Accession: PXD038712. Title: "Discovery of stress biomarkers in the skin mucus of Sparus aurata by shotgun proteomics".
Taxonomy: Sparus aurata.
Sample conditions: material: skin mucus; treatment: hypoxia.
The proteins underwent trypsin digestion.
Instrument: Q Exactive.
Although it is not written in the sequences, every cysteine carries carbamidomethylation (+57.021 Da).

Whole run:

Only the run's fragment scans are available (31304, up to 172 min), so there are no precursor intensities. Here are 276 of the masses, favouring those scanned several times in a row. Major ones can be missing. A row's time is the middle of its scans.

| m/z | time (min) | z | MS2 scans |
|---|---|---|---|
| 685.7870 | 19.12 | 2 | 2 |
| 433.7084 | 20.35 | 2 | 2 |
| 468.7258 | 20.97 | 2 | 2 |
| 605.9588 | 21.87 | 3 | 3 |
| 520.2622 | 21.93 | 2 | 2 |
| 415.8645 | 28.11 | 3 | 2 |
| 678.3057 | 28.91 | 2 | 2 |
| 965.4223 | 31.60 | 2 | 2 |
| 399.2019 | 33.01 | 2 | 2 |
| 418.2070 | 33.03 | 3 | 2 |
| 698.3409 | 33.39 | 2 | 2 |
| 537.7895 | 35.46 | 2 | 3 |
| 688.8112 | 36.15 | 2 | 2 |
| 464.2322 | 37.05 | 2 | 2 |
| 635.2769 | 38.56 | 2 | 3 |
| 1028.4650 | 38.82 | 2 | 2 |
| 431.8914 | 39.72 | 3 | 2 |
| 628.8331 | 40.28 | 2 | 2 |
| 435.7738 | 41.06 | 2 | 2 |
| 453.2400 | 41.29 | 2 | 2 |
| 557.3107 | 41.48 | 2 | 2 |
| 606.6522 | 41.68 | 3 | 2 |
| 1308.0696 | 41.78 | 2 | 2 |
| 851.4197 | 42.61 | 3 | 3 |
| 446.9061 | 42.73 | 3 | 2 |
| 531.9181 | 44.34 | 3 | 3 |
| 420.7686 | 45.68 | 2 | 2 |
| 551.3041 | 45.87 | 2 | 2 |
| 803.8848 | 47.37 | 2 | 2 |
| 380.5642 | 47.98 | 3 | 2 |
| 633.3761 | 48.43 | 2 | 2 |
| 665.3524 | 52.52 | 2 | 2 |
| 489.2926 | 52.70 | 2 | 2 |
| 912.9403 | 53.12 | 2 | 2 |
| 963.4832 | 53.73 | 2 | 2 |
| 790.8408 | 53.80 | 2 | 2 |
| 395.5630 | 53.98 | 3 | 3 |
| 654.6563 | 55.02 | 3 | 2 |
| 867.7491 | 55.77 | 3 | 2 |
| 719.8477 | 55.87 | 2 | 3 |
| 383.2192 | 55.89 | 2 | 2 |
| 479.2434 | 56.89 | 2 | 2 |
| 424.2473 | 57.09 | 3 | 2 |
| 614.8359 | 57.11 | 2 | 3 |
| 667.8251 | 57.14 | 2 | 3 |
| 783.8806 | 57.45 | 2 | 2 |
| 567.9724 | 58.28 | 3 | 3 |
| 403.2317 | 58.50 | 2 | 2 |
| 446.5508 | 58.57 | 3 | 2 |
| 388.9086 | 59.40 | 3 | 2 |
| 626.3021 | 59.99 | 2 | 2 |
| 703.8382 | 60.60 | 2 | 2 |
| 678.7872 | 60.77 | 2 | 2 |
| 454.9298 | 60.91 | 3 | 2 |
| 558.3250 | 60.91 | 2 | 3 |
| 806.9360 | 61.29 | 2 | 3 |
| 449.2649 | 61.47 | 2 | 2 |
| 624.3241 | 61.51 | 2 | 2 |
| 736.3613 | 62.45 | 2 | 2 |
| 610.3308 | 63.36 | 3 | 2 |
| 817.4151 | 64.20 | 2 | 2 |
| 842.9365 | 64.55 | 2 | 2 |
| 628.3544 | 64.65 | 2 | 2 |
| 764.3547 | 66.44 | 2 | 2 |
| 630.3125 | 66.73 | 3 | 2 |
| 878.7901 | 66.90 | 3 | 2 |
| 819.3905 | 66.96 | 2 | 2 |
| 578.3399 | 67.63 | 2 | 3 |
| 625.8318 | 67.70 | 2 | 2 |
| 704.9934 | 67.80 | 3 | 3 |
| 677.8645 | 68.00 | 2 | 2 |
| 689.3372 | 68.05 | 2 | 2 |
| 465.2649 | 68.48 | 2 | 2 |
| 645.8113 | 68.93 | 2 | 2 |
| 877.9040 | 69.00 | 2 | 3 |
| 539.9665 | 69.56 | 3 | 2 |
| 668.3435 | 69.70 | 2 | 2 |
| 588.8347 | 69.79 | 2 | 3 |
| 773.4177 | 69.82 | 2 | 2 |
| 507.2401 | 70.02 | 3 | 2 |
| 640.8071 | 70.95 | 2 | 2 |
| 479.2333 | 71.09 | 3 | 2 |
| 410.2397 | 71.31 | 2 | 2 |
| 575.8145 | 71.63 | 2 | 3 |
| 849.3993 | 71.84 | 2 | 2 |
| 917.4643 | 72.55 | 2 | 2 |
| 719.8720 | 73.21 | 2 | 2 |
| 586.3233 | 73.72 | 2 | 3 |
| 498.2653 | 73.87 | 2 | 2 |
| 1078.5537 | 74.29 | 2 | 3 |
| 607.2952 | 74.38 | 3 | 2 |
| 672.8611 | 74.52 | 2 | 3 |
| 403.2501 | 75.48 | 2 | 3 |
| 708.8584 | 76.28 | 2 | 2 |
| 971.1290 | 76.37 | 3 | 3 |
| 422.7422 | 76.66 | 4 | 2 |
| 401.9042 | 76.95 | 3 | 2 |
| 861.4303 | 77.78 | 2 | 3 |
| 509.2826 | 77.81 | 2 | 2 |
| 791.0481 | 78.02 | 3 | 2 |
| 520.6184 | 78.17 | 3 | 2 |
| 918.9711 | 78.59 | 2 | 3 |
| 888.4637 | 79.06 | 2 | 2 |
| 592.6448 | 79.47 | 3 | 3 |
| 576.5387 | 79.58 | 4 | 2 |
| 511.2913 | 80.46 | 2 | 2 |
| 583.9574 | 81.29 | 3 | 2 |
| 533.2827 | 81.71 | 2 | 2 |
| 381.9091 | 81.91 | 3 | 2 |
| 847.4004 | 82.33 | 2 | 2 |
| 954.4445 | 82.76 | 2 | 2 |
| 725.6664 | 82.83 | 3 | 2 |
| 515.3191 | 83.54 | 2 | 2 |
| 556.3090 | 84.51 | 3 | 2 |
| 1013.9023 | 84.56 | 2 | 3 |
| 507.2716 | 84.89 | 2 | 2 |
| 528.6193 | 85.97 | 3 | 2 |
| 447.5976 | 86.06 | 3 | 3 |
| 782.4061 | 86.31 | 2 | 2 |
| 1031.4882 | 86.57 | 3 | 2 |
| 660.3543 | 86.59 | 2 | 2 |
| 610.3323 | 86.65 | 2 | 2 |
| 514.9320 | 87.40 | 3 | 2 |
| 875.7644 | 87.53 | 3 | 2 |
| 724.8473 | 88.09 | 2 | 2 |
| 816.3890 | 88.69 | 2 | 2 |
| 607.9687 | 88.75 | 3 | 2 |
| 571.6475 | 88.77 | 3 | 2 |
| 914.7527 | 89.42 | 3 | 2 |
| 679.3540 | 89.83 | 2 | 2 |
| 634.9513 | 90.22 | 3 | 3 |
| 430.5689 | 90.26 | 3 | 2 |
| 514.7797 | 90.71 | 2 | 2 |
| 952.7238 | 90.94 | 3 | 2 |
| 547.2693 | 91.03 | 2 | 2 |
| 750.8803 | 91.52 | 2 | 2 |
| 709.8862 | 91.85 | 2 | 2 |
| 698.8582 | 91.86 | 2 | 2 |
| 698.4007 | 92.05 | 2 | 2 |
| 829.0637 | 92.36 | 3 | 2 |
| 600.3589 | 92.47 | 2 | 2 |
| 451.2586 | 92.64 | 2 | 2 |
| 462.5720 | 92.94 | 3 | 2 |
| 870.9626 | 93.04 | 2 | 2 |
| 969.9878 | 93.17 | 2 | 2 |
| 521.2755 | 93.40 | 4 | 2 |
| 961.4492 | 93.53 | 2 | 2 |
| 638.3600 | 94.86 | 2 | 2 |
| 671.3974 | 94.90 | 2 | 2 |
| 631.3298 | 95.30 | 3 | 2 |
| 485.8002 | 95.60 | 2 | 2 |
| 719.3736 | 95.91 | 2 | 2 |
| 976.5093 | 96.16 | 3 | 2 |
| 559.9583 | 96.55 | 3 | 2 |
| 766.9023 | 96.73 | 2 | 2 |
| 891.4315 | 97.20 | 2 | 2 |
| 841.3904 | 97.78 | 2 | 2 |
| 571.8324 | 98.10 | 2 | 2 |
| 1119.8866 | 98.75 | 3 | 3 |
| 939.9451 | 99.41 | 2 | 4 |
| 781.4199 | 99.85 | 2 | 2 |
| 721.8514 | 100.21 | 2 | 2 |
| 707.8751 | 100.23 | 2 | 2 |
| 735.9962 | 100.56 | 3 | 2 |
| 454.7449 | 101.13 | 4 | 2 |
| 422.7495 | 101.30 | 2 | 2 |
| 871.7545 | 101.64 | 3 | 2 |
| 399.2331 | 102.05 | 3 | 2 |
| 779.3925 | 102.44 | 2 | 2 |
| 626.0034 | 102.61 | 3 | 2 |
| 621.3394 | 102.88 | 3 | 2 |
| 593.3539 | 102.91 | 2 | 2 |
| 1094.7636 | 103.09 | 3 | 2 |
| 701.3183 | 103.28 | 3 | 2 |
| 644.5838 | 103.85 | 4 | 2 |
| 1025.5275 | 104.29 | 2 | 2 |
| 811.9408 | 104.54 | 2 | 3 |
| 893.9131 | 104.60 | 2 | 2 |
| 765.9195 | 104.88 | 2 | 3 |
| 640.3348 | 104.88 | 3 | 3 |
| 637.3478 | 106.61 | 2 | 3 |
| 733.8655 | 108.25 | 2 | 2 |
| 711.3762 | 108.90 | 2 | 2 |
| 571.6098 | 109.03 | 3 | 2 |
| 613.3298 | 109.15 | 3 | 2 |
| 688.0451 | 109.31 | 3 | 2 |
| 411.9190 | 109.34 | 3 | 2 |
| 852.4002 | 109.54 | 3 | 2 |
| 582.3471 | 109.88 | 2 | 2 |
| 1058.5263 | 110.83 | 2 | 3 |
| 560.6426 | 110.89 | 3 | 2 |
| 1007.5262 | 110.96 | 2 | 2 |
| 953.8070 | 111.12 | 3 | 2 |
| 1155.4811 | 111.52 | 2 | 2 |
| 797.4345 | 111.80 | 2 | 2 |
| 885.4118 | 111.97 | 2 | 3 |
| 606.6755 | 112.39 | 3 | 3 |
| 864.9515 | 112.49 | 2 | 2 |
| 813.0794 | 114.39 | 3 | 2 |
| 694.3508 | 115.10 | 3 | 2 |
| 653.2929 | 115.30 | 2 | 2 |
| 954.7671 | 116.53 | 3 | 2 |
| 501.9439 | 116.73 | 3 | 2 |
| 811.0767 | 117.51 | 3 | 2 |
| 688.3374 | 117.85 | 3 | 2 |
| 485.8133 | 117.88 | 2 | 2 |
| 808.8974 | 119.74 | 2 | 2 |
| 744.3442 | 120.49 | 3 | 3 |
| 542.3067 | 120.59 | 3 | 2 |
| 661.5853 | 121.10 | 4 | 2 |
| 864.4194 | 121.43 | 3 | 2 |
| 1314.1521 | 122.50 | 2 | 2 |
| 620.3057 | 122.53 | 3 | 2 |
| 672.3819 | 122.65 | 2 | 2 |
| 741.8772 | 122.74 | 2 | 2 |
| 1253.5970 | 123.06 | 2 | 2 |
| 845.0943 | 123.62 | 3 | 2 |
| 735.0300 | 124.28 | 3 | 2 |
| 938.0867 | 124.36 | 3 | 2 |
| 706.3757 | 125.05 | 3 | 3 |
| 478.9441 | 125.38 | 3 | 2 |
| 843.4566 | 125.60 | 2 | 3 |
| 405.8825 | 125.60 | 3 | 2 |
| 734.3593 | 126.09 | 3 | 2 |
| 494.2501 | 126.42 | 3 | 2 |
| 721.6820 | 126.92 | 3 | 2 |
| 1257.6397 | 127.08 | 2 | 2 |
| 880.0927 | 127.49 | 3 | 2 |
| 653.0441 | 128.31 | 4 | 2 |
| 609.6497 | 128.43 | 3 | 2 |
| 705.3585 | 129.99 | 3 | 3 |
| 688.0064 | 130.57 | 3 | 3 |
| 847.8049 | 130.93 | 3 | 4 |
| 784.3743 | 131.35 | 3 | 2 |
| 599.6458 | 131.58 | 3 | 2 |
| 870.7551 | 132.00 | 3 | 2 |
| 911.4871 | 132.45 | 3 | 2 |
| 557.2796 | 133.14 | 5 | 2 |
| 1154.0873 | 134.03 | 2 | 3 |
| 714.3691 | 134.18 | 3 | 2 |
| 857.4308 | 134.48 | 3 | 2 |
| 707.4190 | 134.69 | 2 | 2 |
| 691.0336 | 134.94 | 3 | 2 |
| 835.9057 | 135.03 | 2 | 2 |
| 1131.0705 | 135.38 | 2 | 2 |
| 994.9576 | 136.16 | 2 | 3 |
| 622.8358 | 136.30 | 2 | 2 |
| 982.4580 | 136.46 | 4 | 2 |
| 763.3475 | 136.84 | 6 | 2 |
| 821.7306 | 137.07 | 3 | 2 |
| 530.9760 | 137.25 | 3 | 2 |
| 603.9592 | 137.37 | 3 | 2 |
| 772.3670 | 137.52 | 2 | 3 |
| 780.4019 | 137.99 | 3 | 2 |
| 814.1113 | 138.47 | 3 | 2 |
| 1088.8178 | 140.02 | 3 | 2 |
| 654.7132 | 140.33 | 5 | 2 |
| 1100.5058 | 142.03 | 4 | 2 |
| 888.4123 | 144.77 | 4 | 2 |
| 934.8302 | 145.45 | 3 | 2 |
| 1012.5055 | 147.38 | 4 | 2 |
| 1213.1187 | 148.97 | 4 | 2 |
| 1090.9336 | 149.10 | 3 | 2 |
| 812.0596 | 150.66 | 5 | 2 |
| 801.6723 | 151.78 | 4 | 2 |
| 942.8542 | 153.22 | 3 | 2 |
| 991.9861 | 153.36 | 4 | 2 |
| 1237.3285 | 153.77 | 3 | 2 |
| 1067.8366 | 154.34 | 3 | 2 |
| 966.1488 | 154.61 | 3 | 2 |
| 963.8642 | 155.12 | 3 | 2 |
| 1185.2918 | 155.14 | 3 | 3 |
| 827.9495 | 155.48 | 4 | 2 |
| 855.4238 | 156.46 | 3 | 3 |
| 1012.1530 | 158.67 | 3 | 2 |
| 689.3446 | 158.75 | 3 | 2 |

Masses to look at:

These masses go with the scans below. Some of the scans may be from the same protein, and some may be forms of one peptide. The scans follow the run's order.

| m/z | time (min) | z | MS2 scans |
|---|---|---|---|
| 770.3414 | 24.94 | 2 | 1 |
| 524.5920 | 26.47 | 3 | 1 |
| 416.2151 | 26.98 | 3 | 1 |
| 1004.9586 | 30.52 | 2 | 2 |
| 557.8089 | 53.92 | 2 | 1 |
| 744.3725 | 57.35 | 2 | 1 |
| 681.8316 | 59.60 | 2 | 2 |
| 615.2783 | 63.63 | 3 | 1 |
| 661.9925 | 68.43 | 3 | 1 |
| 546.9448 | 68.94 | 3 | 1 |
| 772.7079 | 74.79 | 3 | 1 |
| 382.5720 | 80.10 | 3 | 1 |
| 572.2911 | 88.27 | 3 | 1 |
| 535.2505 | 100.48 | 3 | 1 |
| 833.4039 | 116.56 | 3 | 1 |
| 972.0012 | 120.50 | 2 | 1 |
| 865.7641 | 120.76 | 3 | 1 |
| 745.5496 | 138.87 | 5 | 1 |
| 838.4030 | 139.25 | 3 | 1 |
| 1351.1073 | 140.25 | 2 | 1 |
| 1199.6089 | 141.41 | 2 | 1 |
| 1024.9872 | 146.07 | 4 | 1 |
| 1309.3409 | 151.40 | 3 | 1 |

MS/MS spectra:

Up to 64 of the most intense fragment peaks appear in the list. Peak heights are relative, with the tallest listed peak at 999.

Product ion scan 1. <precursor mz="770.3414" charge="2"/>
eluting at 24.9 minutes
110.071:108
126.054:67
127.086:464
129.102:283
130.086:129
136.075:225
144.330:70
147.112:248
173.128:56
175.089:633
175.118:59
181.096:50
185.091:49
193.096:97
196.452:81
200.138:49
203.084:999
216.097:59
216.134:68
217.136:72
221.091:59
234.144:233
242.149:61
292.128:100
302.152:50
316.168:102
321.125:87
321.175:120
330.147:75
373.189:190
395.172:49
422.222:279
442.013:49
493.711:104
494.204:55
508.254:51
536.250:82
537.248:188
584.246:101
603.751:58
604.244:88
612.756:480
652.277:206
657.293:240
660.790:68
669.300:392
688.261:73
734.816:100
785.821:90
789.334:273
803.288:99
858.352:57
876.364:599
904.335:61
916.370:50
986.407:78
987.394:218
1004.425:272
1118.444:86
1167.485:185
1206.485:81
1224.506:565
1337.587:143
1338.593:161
Fragment ions: 110.071: imm(H); 129.102: y_1-H2O; 130.086: y_1-NH3; 136.075: imm(Y); 147.112: y_1; 175.089: a_2; 193.096: internal GY-CO; 203.084: b_2; 216.097: internal QS; 216.134: y_2-H2O; 221.091: internal GY; 234.144: y_2; 292.128: internal YQ; 302.152: internal MIG; 316.168: b_3; 321.175: y_3; 373.189: b_4; 395.172: y_7²⁺; 422.222: y_4; 494.204: y_9-NH3²⁺; 508.254: a_5; 536.250: b_5; 537.248: y_5; 584.246: y_10²⁺; 603.751: y_11-H2O²⁺; 604.244: y_11-NH3²⁺; 612.756: y_11²⁺; 652.277: y_6; 660.790: y_12-NH3²⁺; 669.300: y_12²⁺; 734.816: y_13²⁺; 789.334: y_7; 858.352: y_8-H2O; 876.364: y_8; 986.407: b_9-NH3; 987.394: y_9-NH3; 1004.425: y_9; 1118.444: b_10; 1167.485: y_10; 1206.485: y_11-H2O; 1224.506: y_11; 1337.587: y_12; 1338.593: y_12 isotope
Peptide call: AMIGYQSHDDTSSK [99%]
From: Eukaryotic translation initiation factor 4E family member 1c (eif4e1c, A0A671YPX2)

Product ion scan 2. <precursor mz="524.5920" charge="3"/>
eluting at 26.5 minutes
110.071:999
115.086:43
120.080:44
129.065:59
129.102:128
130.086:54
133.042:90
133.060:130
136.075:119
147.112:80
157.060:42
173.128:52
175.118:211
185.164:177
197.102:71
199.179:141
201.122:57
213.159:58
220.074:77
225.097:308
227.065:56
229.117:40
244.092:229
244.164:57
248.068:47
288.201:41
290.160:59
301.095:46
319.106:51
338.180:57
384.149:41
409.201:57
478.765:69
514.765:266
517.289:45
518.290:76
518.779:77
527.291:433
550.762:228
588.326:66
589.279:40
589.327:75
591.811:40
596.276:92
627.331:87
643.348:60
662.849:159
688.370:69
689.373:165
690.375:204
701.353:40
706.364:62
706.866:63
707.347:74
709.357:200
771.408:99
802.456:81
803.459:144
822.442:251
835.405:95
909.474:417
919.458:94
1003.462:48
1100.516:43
Fragment ions: 133.042: a_1; 175.118: y_1; 220.074: a_2; 248.068: b_2; 301.095: b_3-H2O; 319.106: b_3; 478.765: y_8²⁺; 518.290: y_9-H2O²⁺; 518.779: y_9-NH3²⁺; 527.291: y_9²⁺; 591.811: y_10²⁺; 627.331: y_11²⁺; 662.849: y_12²⁺; 706.364: y_13²⁺; 706.866: y_13²⁺ isotope; 802.456: y_6
Peptide call: CSAAEPPGLETQRR [99%]
From: ubiquitinyl hydrolase 1 (USP11, A0A671YX24)

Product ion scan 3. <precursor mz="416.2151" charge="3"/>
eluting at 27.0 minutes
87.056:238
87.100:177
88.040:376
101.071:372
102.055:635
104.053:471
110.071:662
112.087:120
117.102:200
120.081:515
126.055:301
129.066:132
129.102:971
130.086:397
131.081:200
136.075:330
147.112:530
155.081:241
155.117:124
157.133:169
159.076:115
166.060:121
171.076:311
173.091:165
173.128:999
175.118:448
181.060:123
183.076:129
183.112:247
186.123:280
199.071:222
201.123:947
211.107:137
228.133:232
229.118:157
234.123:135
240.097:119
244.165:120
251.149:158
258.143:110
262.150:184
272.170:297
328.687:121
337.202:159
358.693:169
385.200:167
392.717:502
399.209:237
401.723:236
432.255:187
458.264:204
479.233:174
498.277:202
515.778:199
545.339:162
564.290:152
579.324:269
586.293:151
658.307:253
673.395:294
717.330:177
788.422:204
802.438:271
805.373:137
Fragment ions: 88.040: imm(D); 101.071: imm(Q); 102.055: a_1; 112.087: imm(R-NH3); 129.102: y_1-H2O; 130.086: y_1-NH3; 147.112: y_1; 199.071: b_2-H2O; 258.143: y_2-H2O; 328.687: y_5-NH3²⁺; 337.202: y_5²⁺; 392.717: y_6-H2O²⁺; 401.723: y_6²⁺; 432.255: y_3; 458.264: y_7²⁺; 515.778: y_8²⁺; 545.339: y_4; 673.395: y_5; 802.438: y_6
Peptide call: ESDIEQLREK [99%]
From: Rho-associated protein kinase (ROCK1, A0A671XTD3)

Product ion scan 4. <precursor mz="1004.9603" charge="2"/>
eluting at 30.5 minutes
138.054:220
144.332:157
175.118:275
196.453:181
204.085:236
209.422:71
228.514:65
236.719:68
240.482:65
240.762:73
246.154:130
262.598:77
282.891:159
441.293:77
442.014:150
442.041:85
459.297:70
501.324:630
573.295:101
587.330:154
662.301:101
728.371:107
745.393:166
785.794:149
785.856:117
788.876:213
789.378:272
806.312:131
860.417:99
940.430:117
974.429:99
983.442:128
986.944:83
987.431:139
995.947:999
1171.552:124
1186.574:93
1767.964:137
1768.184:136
Fragment ions: -
Peptide call: unassigned

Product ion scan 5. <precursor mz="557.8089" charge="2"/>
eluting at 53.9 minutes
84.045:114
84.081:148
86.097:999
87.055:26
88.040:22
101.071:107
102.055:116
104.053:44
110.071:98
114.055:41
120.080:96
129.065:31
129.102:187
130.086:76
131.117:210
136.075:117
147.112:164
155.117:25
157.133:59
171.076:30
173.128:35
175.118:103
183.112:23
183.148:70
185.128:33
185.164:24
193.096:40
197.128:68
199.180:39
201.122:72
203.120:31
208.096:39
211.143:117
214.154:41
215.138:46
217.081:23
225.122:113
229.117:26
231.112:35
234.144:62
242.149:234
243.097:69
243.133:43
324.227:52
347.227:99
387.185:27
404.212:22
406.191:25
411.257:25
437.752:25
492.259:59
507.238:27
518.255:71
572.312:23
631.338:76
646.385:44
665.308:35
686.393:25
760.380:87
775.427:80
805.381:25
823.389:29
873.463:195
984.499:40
Fragment ions: 84.045: imm(E-H2O); 84.081: imm(K-NH3); 86.097: imm(L/I); 87.055: imm(N); 101.071: imm(Q); 102.055: imm(E); 129.102: y_1-H2O; 130.086: y_1-NH3; 147.112: y_1; 214.154: a_2; 215.138: internal LE-CO; 225.122: b_2-NH3; 242.149: b_2; 243.133: internal LE; 387.185: y_3-NH3; 404.212: y_3; 492.259: y_8-H2O²⁺; 518.255: y_4; 631.338: y_5; 760.380: y_6; 873.463: y_7; 984.499: y_8-NH3
Peptide call: LQLELNQEK [99%]
From: Rho-associated protein kinase (ROCK1, A0A671XTD3)

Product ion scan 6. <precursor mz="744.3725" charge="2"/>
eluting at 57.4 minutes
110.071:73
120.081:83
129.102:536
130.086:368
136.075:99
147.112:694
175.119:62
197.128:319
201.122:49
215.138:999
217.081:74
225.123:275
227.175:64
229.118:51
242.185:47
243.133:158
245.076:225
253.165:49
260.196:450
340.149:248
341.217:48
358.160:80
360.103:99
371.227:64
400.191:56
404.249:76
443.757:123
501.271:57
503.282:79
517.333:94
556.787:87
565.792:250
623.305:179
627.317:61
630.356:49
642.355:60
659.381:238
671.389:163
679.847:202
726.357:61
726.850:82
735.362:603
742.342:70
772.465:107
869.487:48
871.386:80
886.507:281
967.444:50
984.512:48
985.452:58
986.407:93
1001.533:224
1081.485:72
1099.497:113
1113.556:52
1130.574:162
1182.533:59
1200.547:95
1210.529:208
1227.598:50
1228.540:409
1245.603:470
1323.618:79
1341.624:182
Fragment ions: 129.102: y_1-H2O; 130.086: y_1-NH3; 147.112: y_1; 201.122: internal LD-CO; 215.138: a_2; 217.081: internal DE-CO; 225.123: b_2-H2O; 229.118: internal LD; 242.185: y_2-H2O; 243.133: b_2; 245.076: internal DE; 260.196: y_2; 340.149: b_3-H2O; 358.160: b_3; 360.103: internal DED; 371.227: y_3-H2O; 400.191: internal RNE; 443.757: y_7²⁺; 501.271: y_8²⁺; 503.282: y_4; 556.787: y_9-H2O²⁺; 565.792: y_9²⁺; 623.305: y_10²⁺; 642.355: y_5-NH3; 659.381: y_5; 679.847: y_11²⁺; 735.362: p-H2O²⁺; 772.465: y_6; 869.487: y_7-NH3; 886.507: y_7; 967.444: b_8-H2O; 984.512: y_8-NH3; 985.452: b_8; 1001.533: y_8; 1081.485: b_9-H2O; 1099.497: b_9; 1113.556: y_9-NH3; 1130.574: y_9; 1200.547: a_10; 1210.529: b_10-H2O; 1227.598: y_10-H2O; 1228.540: b_10; 1245.603: y_10; 1323.618: b_11-H2O; 1341.624: b_11
Peptide call: ELDEDNIRNELK [99%]
From: Coactosin-like protein (COTL1, A0A671UQZ4)

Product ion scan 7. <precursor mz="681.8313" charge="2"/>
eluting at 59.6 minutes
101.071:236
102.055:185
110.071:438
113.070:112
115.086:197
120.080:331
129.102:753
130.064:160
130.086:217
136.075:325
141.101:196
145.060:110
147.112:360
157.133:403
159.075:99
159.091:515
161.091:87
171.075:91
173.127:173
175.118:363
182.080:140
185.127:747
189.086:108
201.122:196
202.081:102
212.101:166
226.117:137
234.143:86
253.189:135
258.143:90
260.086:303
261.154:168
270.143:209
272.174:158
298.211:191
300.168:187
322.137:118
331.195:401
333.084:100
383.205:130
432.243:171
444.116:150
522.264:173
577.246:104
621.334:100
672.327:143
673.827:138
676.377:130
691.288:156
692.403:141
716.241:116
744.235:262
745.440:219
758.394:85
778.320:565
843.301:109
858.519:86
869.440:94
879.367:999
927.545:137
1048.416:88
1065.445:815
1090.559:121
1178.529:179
Fragment ions: 101.071: imm(Q); 157.133: a_2; 159.091: imm(W); 175.118: y_1; 185.127: b_2; 298.211: b_3; 577.246: y_4; 691.288: y_5; 778.320: y_6; 879.367: y_7; 1048.416: y_8-NH3; 1065.445: y_8; 1178.529: y_9
Peptide call: IAIWTSNCQNR [99%]
From: Eukaryotic translation initiation factor 4E family member 1c (eif4e1c, A0A671YPX2)

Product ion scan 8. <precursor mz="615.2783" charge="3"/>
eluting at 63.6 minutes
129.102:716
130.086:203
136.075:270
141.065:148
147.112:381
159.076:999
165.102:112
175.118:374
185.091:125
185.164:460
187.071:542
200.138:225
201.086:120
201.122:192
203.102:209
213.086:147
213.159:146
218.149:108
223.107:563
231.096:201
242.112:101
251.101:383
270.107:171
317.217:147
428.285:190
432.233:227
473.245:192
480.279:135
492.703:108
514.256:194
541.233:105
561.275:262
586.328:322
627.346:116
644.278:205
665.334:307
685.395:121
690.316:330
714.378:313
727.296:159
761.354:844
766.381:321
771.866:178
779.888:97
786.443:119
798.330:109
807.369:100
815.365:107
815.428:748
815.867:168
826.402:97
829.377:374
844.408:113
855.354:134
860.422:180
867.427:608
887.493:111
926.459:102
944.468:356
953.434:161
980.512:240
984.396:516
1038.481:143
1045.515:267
Fragment ions: 159.076: a_2; 175.118: y_1; 187.071: b_2; 432.233: y_3; 492.703: b_9²⁺; 561.275: y_4; 690.316: y_5; 727.296: b_7; 761.354: y_6; 771.866: y_13²⁺; 829.377: y_14²⁺; 855.354: b_8; 860.422: y_7; 984.396: b_9
Peptide call: DADGRPDQEVAEEAWR [99%]
From: ubiquitinyl hydrolase 1 (USP11, A0A671YX24)

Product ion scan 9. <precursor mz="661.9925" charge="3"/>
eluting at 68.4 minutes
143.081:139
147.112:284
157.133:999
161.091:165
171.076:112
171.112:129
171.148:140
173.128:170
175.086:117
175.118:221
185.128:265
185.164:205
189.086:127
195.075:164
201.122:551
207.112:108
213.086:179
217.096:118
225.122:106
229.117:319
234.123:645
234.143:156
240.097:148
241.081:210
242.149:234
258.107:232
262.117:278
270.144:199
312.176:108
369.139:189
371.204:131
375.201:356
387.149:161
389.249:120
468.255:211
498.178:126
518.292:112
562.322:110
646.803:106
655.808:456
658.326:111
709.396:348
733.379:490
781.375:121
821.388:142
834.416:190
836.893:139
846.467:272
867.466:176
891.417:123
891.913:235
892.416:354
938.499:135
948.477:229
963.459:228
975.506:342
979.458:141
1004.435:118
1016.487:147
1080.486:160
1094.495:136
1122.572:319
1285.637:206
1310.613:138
Fragment ions: 147.112: y_1; 157.133: a_2; 185.128: b_2; 369.139: internal QEE-H2O; 387.149: internal QEE; 389.249: y_3; 518.292: y_4; 733.379: y_6; 846.467: y_7; 891.417: y_14-H2O²⁺; 891.913: y_14-NH3²⁺; 892.416: y_14-NH3²⁺ isotope; 975.506: y_8; 1122.572: y_9; 1285.637: y_10
Peptide call: ALQEEQYFELSQENKK [99%]
From: Rho-associated protein kinase (ROCK1, A0A671XTD3)

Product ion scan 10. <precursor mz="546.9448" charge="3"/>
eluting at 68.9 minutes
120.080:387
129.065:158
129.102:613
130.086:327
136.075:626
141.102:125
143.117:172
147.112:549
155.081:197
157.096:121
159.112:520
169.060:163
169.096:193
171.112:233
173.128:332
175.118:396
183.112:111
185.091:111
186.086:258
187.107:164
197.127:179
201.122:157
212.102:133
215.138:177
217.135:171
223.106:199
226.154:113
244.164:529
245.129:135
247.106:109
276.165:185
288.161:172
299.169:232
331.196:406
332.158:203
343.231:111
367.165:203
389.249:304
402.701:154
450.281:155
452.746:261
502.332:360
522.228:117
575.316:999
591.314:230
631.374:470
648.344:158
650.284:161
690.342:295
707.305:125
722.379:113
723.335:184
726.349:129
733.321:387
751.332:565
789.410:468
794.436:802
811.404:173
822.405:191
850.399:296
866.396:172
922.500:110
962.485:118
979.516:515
Fragment ions: 120.080: imm(F); 129.102: y_1-H2O; 130.086: y_1-NH3; 136.075: imm(Y); 147.112: y_1; 157.096: y_3-H2O²⁺; 223.106: a_2; 226.154: y_2-H2O; 244.164: y_2; 288.161: y_5²⁺; 331.196: y_3; 332.158: internal PFS; 367.165: b_6-H2O²⁺; 522.228: b_4; 575.316: y_5; 650.284: b_5; 690.342: y_6; 723.335: a_6; 733.321: b_6-H2O; 751.332: b_6; 789.410: y_7; 822.405: a_7; 850.399: b_7
Peptide call: SYRDQTVVDPFSPK [99%]
From: Structural maintenance of chromosomes protein (SMC3, A0A671VZ42)
Another precursor seems to contribute: LGQYEILTR (2+), giving 171.112: b_2; 175.118: y_1; 276.165: y_2; 299.169: b_3; 389.249: y_3; 502.332: y_4; 631.374: y_5; 794.436: y_6; 922.500: y_7; 979.516: y_8

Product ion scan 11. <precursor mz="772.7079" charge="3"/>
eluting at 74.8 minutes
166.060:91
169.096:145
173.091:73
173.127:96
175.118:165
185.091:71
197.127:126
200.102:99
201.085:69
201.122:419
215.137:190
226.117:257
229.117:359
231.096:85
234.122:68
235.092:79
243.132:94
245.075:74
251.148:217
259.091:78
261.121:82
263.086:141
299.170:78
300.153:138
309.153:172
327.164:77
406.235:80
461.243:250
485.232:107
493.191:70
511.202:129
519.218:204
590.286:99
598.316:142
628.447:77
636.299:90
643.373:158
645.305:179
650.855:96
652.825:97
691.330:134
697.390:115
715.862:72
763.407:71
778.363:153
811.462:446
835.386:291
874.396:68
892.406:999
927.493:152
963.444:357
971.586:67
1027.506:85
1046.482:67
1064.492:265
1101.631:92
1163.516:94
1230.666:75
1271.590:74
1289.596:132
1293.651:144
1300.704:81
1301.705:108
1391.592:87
Fragment ions: 173.091: internal TA; 175.118: y_1; 185.091: internal SP; 200.102: internal AQ; 201.122: a_2; 226.117: internal PQ; 229.117: b_2; 231.096: internal TE; 299.170: internal QGL; 300.153: b_3; 309.153: internal PQT-H2O; 327.164: internal PQT; 461.243: y_4; 485.232: b_5; 590.286: y_5; 598.316: b_6; 636.299: y_13-H2O²⁺; 645.305: y_13²⁺; 691.330: y_6; 697.390: b_7; 778.363: y_7; 835.386: y_8; 874.396: y_9-H2O; 892.406: y_9; 963.444: y_10; 1027.506: b_10; 1046.482: y_11-H2O; 1064.492: y_11; 1271.590: y_13-H2O; 1289.596: y_13
Peptide call: DLAQGLVQDSPQTAGGSTEGTQR [99%]
From: Microtubule actin crosslinking factor 1 (MACF1, A0A671XCI9)

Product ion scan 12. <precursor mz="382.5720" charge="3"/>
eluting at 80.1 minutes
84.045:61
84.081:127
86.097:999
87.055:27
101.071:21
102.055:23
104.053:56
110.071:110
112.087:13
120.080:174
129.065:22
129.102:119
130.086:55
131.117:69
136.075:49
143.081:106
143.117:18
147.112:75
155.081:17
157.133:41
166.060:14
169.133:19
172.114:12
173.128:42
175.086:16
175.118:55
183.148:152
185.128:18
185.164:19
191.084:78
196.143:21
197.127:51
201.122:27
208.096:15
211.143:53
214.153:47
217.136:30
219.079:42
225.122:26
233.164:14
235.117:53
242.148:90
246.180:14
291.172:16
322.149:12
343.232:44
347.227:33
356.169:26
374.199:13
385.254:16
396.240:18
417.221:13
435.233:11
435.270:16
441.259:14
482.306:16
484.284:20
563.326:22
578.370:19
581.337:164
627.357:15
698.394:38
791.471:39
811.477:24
Fragment ions: 84.045: imm(Q-NH3); 84.081: imm(K-NH3); 86.097: imm(L/I); 101.071: imm(Q); 110.071: imm(H); 129.102: y_1-H2O; 130.086: y_1-NH3; 147.112: y_1; 173.128: internal SL-CO; 183.148: internal IP-CO; 201.122: internal SL; 211.143: internal IP; 214.153: a_2; 225.122: b_2-NH3; 235.117: internal PH; 242.148: b_2; 291.172: y_5²⁺; 322.149: internal PHS; 347.227: y_3; 396.240: y_7²⁺; 435.233: internal IPHS; 484.284: y_4; 563.326: y_5-H2O; 581.337: y_5; 791.471: y_7
Peptide call: LQIPIPHSLK [99%]
From: Mediator of RNA polymerase II transcription subunit 23 (MED23, A0A671X5B4)

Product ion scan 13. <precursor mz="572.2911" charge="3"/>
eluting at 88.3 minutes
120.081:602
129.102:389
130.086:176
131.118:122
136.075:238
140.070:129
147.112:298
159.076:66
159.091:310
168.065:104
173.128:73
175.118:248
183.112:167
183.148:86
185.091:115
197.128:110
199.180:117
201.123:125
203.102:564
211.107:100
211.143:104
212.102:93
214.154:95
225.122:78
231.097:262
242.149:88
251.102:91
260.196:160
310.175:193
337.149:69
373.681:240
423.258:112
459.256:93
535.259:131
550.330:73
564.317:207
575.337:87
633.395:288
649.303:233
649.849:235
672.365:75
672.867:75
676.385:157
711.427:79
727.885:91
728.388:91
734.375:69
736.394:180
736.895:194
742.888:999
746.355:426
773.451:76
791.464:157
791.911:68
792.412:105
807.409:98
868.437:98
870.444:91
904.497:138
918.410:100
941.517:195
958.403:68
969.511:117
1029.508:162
Fragment ions: 159.091: imm(W); 175.118: y_1; 203.102: a_2; 231.097: b_2; 373.681: y_6²⁺; 535.259: y_4; 649.303: y_5; 649.849: y_11²⁺; 734.375: y_12-NH3²⁺; 742.888: y_12²⁺; 746.355: y_6; 807.409: y_13²⁺; 870.444: b_7; 941.517: a_8; 969.511: b_8; 1029.508: y_9
Peptide call: TEWLRPSVPNSSWR [99%]
From: Protein phosphatase 1, regulatory subunit 13 like (ppp1r13l, A0A671XLK4)

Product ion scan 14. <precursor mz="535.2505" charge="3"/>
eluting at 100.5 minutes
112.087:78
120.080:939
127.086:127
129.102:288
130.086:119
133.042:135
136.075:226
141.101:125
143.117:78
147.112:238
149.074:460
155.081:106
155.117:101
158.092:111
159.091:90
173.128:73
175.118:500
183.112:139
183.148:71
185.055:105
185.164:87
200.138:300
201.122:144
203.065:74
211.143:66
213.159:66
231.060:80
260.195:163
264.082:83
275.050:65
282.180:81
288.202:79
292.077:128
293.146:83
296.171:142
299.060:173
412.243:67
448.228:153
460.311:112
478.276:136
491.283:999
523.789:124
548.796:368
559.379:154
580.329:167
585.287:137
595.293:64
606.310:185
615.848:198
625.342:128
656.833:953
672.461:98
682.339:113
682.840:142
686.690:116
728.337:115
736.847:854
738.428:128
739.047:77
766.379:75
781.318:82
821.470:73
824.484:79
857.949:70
Fragment ions: 112.087: imm(R-NH3); 120.080: imm(F); 133.042: imm(C(cam)); 158.092: y_1-NH3; 175.118: y_1; 185.055: internal DS-H2O; 203.065: internal DS; 231.060: internal DD; 264.082: a_2; 292.077: b_2; 478.276: y_4; 491.283: y_8²⁺; 548.796: y_9²⁺; 606.310: y_10²⁺; 625.342: y_5; 656.833: y_11²⁺; 728.337: y_12-NH3²⁺; 736.847: y_12²⁺; 738.428: y_6
Peptide call: MCTDDSRLFGFVR [99%]
From: Coactosin-like protein (COTL1, A0A671UQZ4)
Another precursor seems to contribute: KHDNGDNFLVTVLK (3+), giving 147.112: y_1; 260.195: y_2; 460.311: y_4; 559.379: y_5; 672.461: y_6; 781.318: b_7

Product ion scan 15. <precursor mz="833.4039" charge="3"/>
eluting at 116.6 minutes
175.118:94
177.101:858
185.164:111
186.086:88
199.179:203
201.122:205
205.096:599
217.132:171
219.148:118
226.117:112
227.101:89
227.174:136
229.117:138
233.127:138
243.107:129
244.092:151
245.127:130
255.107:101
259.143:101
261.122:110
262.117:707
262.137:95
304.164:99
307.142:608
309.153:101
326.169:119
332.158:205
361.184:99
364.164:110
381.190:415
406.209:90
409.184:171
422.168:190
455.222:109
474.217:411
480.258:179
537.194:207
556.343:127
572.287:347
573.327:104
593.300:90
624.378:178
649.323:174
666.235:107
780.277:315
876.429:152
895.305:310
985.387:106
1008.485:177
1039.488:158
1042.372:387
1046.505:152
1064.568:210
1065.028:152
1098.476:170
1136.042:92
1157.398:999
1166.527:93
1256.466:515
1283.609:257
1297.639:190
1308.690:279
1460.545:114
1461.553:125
Fragment ions: 186.086: b_2; 255.107: b_3-H2O; 262.137: y_2; 474.217: y_4; 876.429: y_8; 1039.488: y_9; 1283.609: y_11
Peptide call: ANSITLCPGATQPFYTTSLPDDK isolated at M+1 [80%] / other [20%]
From: Tripeptidyl-peptidase 2 (TPP2, A0A671TKE1), if the peptide is right
Another precursor seems to contribute: GFGFVDFDNEDDCK (2+), giving 205.096: b_2; 262.117: b_3; 307.142: y_2; 409.184: b_4; 422.168: y_3; 537.194: y_4; 666.235: y_5; 780.277: y_6; 895.305: y_7; 1042.372: y_8; 1157.398: y_9; 1256.466: y_10; 1460.545: y_12

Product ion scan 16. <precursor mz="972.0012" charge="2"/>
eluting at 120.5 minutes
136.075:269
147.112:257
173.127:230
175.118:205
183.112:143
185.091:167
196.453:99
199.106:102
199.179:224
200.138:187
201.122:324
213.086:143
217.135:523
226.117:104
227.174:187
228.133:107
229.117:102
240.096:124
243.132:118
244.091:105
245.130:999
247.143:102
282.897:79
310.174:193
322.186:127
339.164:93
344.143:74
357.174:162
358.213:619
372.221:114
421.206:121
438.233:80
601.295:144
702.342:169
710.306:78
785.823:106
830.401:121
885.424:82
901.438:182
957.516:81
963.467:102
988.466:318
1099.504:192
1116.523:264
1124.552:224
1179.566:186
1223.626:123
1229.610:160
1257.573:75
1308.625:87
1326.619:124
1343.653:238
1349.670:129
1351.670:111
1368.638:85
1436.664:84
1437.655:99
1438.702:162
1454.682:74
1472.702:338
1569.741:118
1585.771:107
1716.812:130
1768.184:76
Fragment ions: 136.075: imm(Y); 147.112: y_1; 199.179: internal LL-CO; 200.138: internal NL-CO; 217.135: a_2; 227.174: internal LL; 228.133: internal NL; 243.132: internal IE; 244.091: internal EN; 245.130: b_2; 310.174: y_2; 339.164: internal IEN-H2O; 357.174: internal IEN; 358.213: b_3; 421.206: y_3-NH3; 438.233: y_3; 601.295: y_4; 702.342: y_5; 830.401: y_6; 901.438: y_7; 988.466: y_8; 1099.504: y_9-NH3; 1116.523: y_9; 1223.626: b_11-H2O; 1229.610: y_10; 1326.619: y_11-NH3; 1343.653: y_11; 1454.682: y_12-H2O; 1472.702: y_12; 1585.771: y_13
Peptide call: MLLIENLQSAQTYQYK [99%]
From: Integrin beta (ITGB4, A0A671XA95)

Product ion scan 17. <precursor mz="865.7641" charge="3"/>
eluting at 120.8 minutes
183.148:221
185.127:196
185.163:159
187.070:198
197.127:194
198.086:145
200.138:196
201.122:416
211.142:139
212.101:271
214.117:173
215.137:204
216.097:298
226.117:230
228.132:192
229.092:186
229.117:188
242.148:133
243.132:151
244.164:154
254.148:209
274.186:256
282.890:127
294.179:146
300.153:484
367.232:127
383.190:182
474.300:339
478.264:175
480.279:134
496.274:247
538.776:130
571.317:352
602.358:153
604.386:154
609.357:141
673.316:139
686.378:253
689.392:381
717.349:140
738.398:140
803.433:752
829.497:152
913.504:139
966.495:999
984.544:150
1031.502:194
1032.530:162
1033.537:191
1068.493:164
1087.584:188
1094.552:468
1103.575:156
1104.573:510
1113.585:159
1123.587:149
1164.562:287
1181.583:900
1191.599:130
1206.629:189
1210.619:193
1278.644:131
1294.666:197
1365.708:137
Fragment ions: 185.127: internal AL; 187.070: b_2; 197.127: internal IT-H2O; 198.086: internal SQ-H2O; 201.122: internal LS; 215.137: internal IT; 216.097: internal SQ; 243.132: internal IE; 274.186: y_2; 300.153: b_3; 474.300: y_4; 496.274: b_5-H2O; 538.776: y_9-H2O²⁺; 602.358: y_5; 609.357: b_6-H2O; 689.392: y_6; 738.398: b_7-H2O; 803.433: y_7; 966.495: y_8; 1094.552: y_9; 1164.562: y_10-NH3; 1181.583: y_10; 1294.666: y_11; 1365.708: y_12
Peptide call: EGIITIESQDGSALSQYNSQSLVR [99%]
From: Integrin beta (ITGB4, A0A671XA95)

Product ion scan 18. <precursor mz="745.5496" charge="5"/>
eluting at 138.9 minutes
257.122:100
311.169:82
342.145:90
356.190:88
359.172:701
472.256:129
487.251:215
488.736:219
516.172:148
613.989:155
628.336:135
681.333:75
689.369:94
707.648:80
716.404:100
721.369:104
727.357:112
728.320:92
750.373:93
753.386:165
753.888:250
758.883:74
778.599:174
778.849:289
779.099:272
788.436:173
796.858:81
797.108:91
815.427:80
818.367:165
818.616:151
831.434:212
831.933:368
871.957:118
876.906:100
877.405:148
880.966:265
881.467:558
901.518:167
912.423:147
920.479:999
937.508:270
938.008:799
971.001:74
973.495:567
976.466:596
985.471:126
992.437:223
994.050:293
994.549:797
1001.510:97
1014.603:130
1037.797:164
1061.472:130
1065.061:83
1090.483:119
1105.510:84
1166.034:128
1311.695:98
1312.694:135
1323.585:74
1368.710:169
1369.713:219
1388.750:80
Fragment ions: 356.190: b_4; 707.648: y_17³⁺; 912.423: y_15²⁺; 992.437: y_16²⁺; 1037.797: y_26³⁺; 1061.472: y_27³⁺; 1090.483: y_28³⁺; 1166.034: y_19²⁺
Peptide call: IGANVSAPDSHGWTPLHCSASCNDRPLCEFLVR [90%]
From: Protein phosphatase 1, regulatory subunit 13 like (ppp1r13l, A0A671XLK4)
Another precursor seems to contribute: NMLLVGVHGPQIPCEEVLVK (3+), giving 359.172: b_3; 472.256: b_4; 973.495: y_8; 1311.695: y_11; 1368.710: y_12

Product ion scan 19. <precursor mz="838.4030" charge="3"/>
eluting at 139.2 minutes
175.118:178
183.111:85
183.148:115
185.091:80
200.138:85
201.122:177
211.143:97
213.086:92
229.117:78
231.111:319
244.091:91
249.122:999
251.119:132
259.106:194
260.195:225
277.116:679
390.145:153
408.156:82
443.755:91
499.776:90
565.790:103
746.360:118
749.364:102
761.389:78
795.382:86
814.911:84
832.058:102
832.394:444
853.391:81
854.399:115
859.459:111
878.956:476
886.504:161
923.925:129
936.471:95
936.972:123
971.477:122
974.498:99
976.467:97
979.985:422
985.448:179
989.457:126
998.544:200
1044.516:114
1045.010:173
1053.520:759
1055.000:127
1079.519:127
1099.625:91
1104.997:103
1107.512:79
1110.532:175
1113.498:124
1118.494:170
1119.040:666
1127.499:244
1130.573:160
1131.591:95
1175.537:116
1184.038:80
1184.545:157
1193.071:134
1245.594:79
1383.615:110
Compared with scan 6, this peptide measures about 1025.46 Da heavier. Recurring here: that scan's y_2, y_7, y_7²⁺, y_9, y_9²⁺ and y_10. Shifted by that mass: scan 6's b_3 to 1383.615 (b_11 here).
Fragment ions: 201.122: internal DL-CO; 229.117: internal DL; 244.091: internal NE; 249.122: a_2; 259.106: b_2-H2O; 260.195: y_2; 277.116: b_2; 390.145: b_3-H2O; 408.156: b_3; 443.755: y_7²⁺; 565.790: y_9²⁺; 746.360: y_18³⁺; 795.382: y_19³⁺; 832.394: p-H2O³⁺; 878.956: y_14²⁺; 886.504: y_7; 936.471: y_15²⁺; 936.972: y_15²⁺ isotope; 971.477: y_16-NH3²⁺; 979.985: y_16²⁺; 1044.516: y_17-H2O²⁺; 1045.010: y_17-NH3²⁺; 1053.520: y_17²⁺; 1110.532: y_18-NH3²⁺; 1118.494: b_18-H2O²⁺; 1119.040: y_18²⁺; 1127.499: b_18²⁺; 1130.573: y_9; 1175.537: b_19-NH3²⁺; 1184.038: b_19²⁺; 1184.545: b_19²⁺ isotope; 1245.594: y_10; 1383.615: b_11
Peptide call: EFMFSDLRELDEDNIRNELK [99%]
From: Coactosin-like protein (COTL1, A0A671UQZ4)

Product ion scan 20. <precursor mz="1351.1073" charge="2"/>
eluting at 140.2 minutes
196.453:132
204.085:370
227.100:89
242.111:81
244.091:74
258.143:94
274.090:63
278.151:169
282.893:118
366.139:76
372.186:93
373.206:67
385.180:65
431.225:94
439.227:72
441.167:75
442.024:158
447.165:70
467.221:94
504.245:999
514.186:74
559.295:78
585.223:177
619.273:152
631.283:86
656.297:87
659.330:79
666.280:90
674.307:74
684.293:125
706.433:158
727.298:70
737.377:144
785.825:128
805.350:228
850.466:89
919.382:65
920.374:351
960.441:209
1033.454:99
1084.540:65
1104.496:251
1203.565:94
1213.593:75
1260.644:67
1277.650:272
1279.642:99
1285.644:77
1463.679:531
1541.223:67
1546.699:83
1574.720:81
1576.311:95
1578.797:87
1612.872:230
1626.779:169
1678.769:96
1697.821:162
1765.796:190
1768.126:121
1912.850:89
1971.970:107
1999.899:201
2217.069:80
Fragment ions: 227.100: internal PE; 244.091: internal GEG; 258.143: internal SAV; 278.151: y_2; 431.225: internal PYVA; 504.245: y_4; 514.186: b_7-H2O; 585.223: b_8-H2O; 619.273: y_5; 684.293: b_9-H2O; 805.350: y_6; 920.374: y_7; 1033.454: y_8; 1104.496: y_9; 1203.565: y_10; 1463.679: y_12; 1574.720: y_13-NH3; 1678.769: y_14; 1765.796: y_15; 1912.850: y_16; 1999.899: y_17
Peptide call: GSGEGGSAVSFSSQPYVAIDWDPEMK [99%]
From: ubiquitinyl hydrolase 1 (USP11, A0A671YX24)

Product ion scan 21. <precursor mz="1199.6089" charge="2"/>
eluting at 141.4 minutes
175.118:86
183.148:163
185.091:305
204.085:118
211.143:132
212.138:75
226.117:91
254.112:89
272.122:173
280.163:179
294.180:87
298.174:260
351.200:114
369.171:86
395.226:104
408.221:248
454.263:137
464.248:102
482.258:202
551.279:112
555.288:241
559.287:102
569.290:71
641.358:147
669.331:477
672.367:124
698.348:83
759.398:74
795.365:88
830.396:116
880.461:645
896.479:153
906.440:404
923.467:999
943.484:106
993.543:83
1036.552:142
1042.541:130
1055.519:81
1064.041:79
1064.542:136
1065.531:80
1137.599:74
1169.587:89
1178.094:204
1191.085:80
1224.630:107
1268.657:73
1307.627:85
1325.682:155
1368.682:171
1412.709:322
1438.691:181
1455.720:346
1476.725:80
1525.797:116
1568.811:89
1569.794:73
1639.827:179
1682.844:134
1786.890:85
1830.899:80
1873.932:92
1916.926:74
Fragment ions: 183.148: internal PL-CO; 185.091: b_2; 211.143: internal PL; 254.112: b_3-H2O; 272.122: b_3; 280.163: internal SPL-H2O; 294.180: y_2; 298.174: internal SPL; 351.200: y_3; 369.171: b_4; 395.226: internal PSPL; 408.221: y_4; 454.263: a_5; 464.248: b_5-H2O; 482.258: b_5; 551.279: b_6-H2O; 555.288: y_5; 559.287: internal PLSFN; 569.290: b_6; 669.331: y_6; 672.367: internal PLSFNL; 698.348: b_7-H2O; 830.396: b_8; 906.440: y_8-NH3; 923.467: y_8; 943.484: b_9; 1036.552: y_9; 1055.519: y_20-NH3²⁺; 1064.041: y_20²⁺; 1064.542: y_20²⁺ isotope; 1137.599: y_10; 1191.085: p-NH3²⁺; 1224.630: y_11; 1368.682: y_13; 1438.691: y_14-NH3; 1455.720: y_14; 1682.844: y_16; 1916.926: y_18
Peptide call: SPSPLSFNLSGSSTLPR[Deamidated]NFGGFK [85%] / other [15%]
From: Protein phosphatase 1, regulatory subunit 13 like (ppp1r13l, A0A671XLK4)

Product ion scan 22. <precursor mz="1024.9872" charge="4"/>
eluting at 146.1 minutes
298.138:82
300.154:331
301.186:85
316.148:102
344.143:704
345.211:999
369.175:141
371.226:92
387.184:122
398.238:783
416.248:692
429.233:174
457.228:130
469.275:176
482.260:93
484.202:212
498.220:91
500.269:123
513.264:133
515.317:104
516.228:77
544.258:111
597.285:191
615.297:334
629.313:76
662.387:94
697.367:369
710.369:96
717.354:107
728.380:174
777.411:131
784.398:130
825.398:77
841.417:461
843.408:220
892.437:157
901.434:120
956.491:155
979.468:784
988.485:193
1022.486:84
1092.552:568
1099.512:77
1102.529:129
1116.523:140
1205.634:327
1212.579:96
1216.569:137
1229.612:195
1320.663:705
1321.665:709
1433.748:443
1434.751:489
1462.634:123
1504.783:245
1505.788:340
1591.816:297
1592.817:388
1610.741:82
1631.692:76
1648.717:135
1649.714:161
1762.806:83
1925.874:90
Fragment ions: 300.154: b_3; 301.186: y_3; 371.226: internal LVAS; 398.238: y_4; 469.275: y_5; 513.264: b_5; 697.367: y_7; 717.354: internal PYQTNL; 784.398: y_8; 841.417: y_9; 901.434: b_8; 988.485: y_10; 1102.529: y_11; 1116.523: b_10; 1212.579: b_11-NH3; 1216.569: y_12; 1229.612: b_11; 1462.634: y_14; 1631.692: y_15-NH3; 1648.717: y_15; 1649.714: y_15 isotope
Peptide call: ALDVNPYQTNLVASGGNESEIYIWDMNNFGSPMAPGPK [90%]
From: Protein transport protein Sec31A (SEC31A, A0A671WPR0)

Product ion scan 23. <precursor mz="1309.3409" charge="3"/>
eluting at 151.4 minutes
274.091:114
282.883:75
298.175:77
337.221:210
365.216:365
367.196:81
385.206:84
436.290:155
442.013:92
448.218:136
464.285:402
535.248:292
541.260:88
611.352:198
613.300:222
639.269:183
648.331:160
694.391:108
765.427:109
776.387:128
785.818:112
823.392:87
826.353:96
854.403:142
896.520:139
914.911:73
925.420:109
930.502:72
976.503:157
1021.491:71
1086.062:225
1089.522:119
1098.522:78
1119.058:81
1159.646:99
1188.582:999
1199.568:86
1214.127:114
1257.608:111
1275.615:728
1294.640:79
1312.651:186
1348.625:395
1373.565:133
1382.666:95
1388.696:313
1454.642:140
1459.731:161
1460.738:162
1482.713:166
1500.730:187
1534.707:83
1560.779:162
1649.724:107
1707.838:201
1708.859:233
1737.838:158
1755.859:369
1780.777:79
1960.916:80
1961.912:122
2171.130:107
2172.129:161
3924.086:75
Fragment ions: 298.175: b_3; 365.216: internal PGPL; 367.196: b_4-H2O; 385.206: b_4; 448.218: y_3; 464.285: internal PGPLV; 535.248: y_4; 541.260: internal PDSLQ; 611.352: internal PGPLVF; 613.300: b_6; 648.331: y_5; 776.387: y_6; 854.403: b_9; 976.503: y_8; 1086.062: y_20²⁺; 1098.522: b_11; 1188.582: y_10; 1199.568: b_12; 1257.608: y_11-H2O; 1275.615: y_11; 1294.640: b_13-H2O; 1312.651: b_13; 1388.696: y_12; 1459.731: y_13; 1460.738: y_13 isotope; 1482.713: b_15-H2O; 1500.730: b_15; 1560.779: y_14; 1707.838: y_15; 1737.838: b_18-H2O; 1755.859: b_18; 2171.130: y_20; 2172.129: y_20 isotope
Peptide call: SPLSPMPGSPFTLSTPSAPGPLVFTALSPDSLQLSWDK [99%]
From: Integrin beta (ITGB4, A0A671XA95)

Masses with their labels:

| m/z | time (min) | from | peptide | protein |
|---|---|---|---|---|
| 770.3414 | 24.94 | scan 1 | AMIGYQSHDDTSSK | eif4e1c |
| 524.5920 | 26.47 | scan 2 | CSAAEPPGLETQRR | USP11 |
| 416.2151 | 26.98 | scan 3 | ESDIEQLREK | ROCK1 |
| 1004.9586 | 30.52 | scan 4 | unlabelled | - |
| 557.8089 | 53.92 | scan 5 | LQLELNQEK | ROCK1 |
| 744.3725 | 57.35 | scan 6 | ELDEDNIRNELK | COTL1 |
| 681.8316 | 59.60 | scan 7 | IAIWTSNCQNR | eif4e1c |
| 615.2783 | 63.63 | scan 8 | DADGRPDQEVAEEAWR | USP11 |
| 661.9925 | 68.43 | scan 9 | ALQEEQYFELSQENKK | ROCK1 |
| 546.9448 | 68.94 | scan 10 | SYRDQTVVDPFSPK | SMC3 |
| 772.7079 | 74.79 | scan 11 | DLAQGLVQDSPQTAGGSTEGTQR | MACF1 |
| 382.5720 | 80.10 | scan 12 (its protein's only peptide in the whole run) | LQIPIPHSLK | MED23 (rests on one peptide) |
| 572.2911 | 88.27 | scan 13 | TEWLRPSVPNSSWR | ppp1r13l |
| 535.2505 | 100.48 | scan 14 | MCTDDSRLFGFVR | COTL1 |
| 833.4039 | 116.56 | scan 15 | ANSITLCPGATQPFYTTSLPDDK isolated at M+1 (uncertain) | TPP2, if the peptide is right |
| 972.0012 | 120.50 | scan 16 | MLLIENLQSAQTYQYK | ITGB4 |
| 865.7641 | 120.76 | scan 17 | EGIITIESQDGSALSQYNSQSLVR | ITGB4 |
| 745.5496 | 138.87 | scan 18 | IGANVSAPDSHGWTPLHCSASCNDRPLCEFLVR | ppp1r13l |
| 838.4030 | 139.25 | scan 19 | EFMFSDLRELDEDNIRNELK | COTL1 |
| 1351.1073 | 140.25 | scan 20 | GSGEGGSAVSFSSQPYVAIDWDPEMK | USP11 |
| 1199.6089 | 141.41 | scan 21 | SPSPLSFNLSGSSTLPR[Deamidated]NFGGFK | ppp1r13l |
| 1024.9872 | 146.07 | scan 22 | ALDVNPYQTNLVASGGNESEIYIWDMNNFGSPMAPGPK | SEC31A |
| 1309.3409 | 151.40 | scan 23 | SPLSPMPGSPFTLSTPSAPGPLVFTALSPDSLQLSWDK | ITGB4 |

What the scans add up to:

- Scans 1 and 7: 2 peptides of Eukaryotic translation initiation factor 4E family member 1c (eif4e1c, A0A671YPX2). These scans cover residues 156-166 and 186-199 of its 210 residues.
- Scans 2, 8 and 20: 3 peptides of ubiquitinyl hydrolase 1 (USP11, A0A671YX24). These scans cover residues 7-20, 363-378 and 765-790 of its 922 residues.
- Scans 3, 5 and 9: 3 peptides of Rho-associated protein kinase (ROCK1, A0A671XTD3). These scans cover residues 915-930, 1046-1054 and 1093-1102 of its 1381 residues.
- Scans 6, 14 and 19: 3 peptides of Coactosin-like protein (COTL1, A0A671UQZ4). These scans cover residues 51-63 and 111-130 of its 142 residues.
- Scans 13, 18 and 21: 3 peptides of Protein phosphatase 1, regulatory subunit 13 like (ppp1r13l, A0A671XLK4). These scans cover residues 217-239, 274-287 and 653-685 of its 796 residues.
- Scans 16, 17 and 23: 3 peptides of Integrin beta (ITGB4, A0A671XA95). These scans cover residues 1380-1395, 1678-1715 and 1781-1804 of its 1874 residues.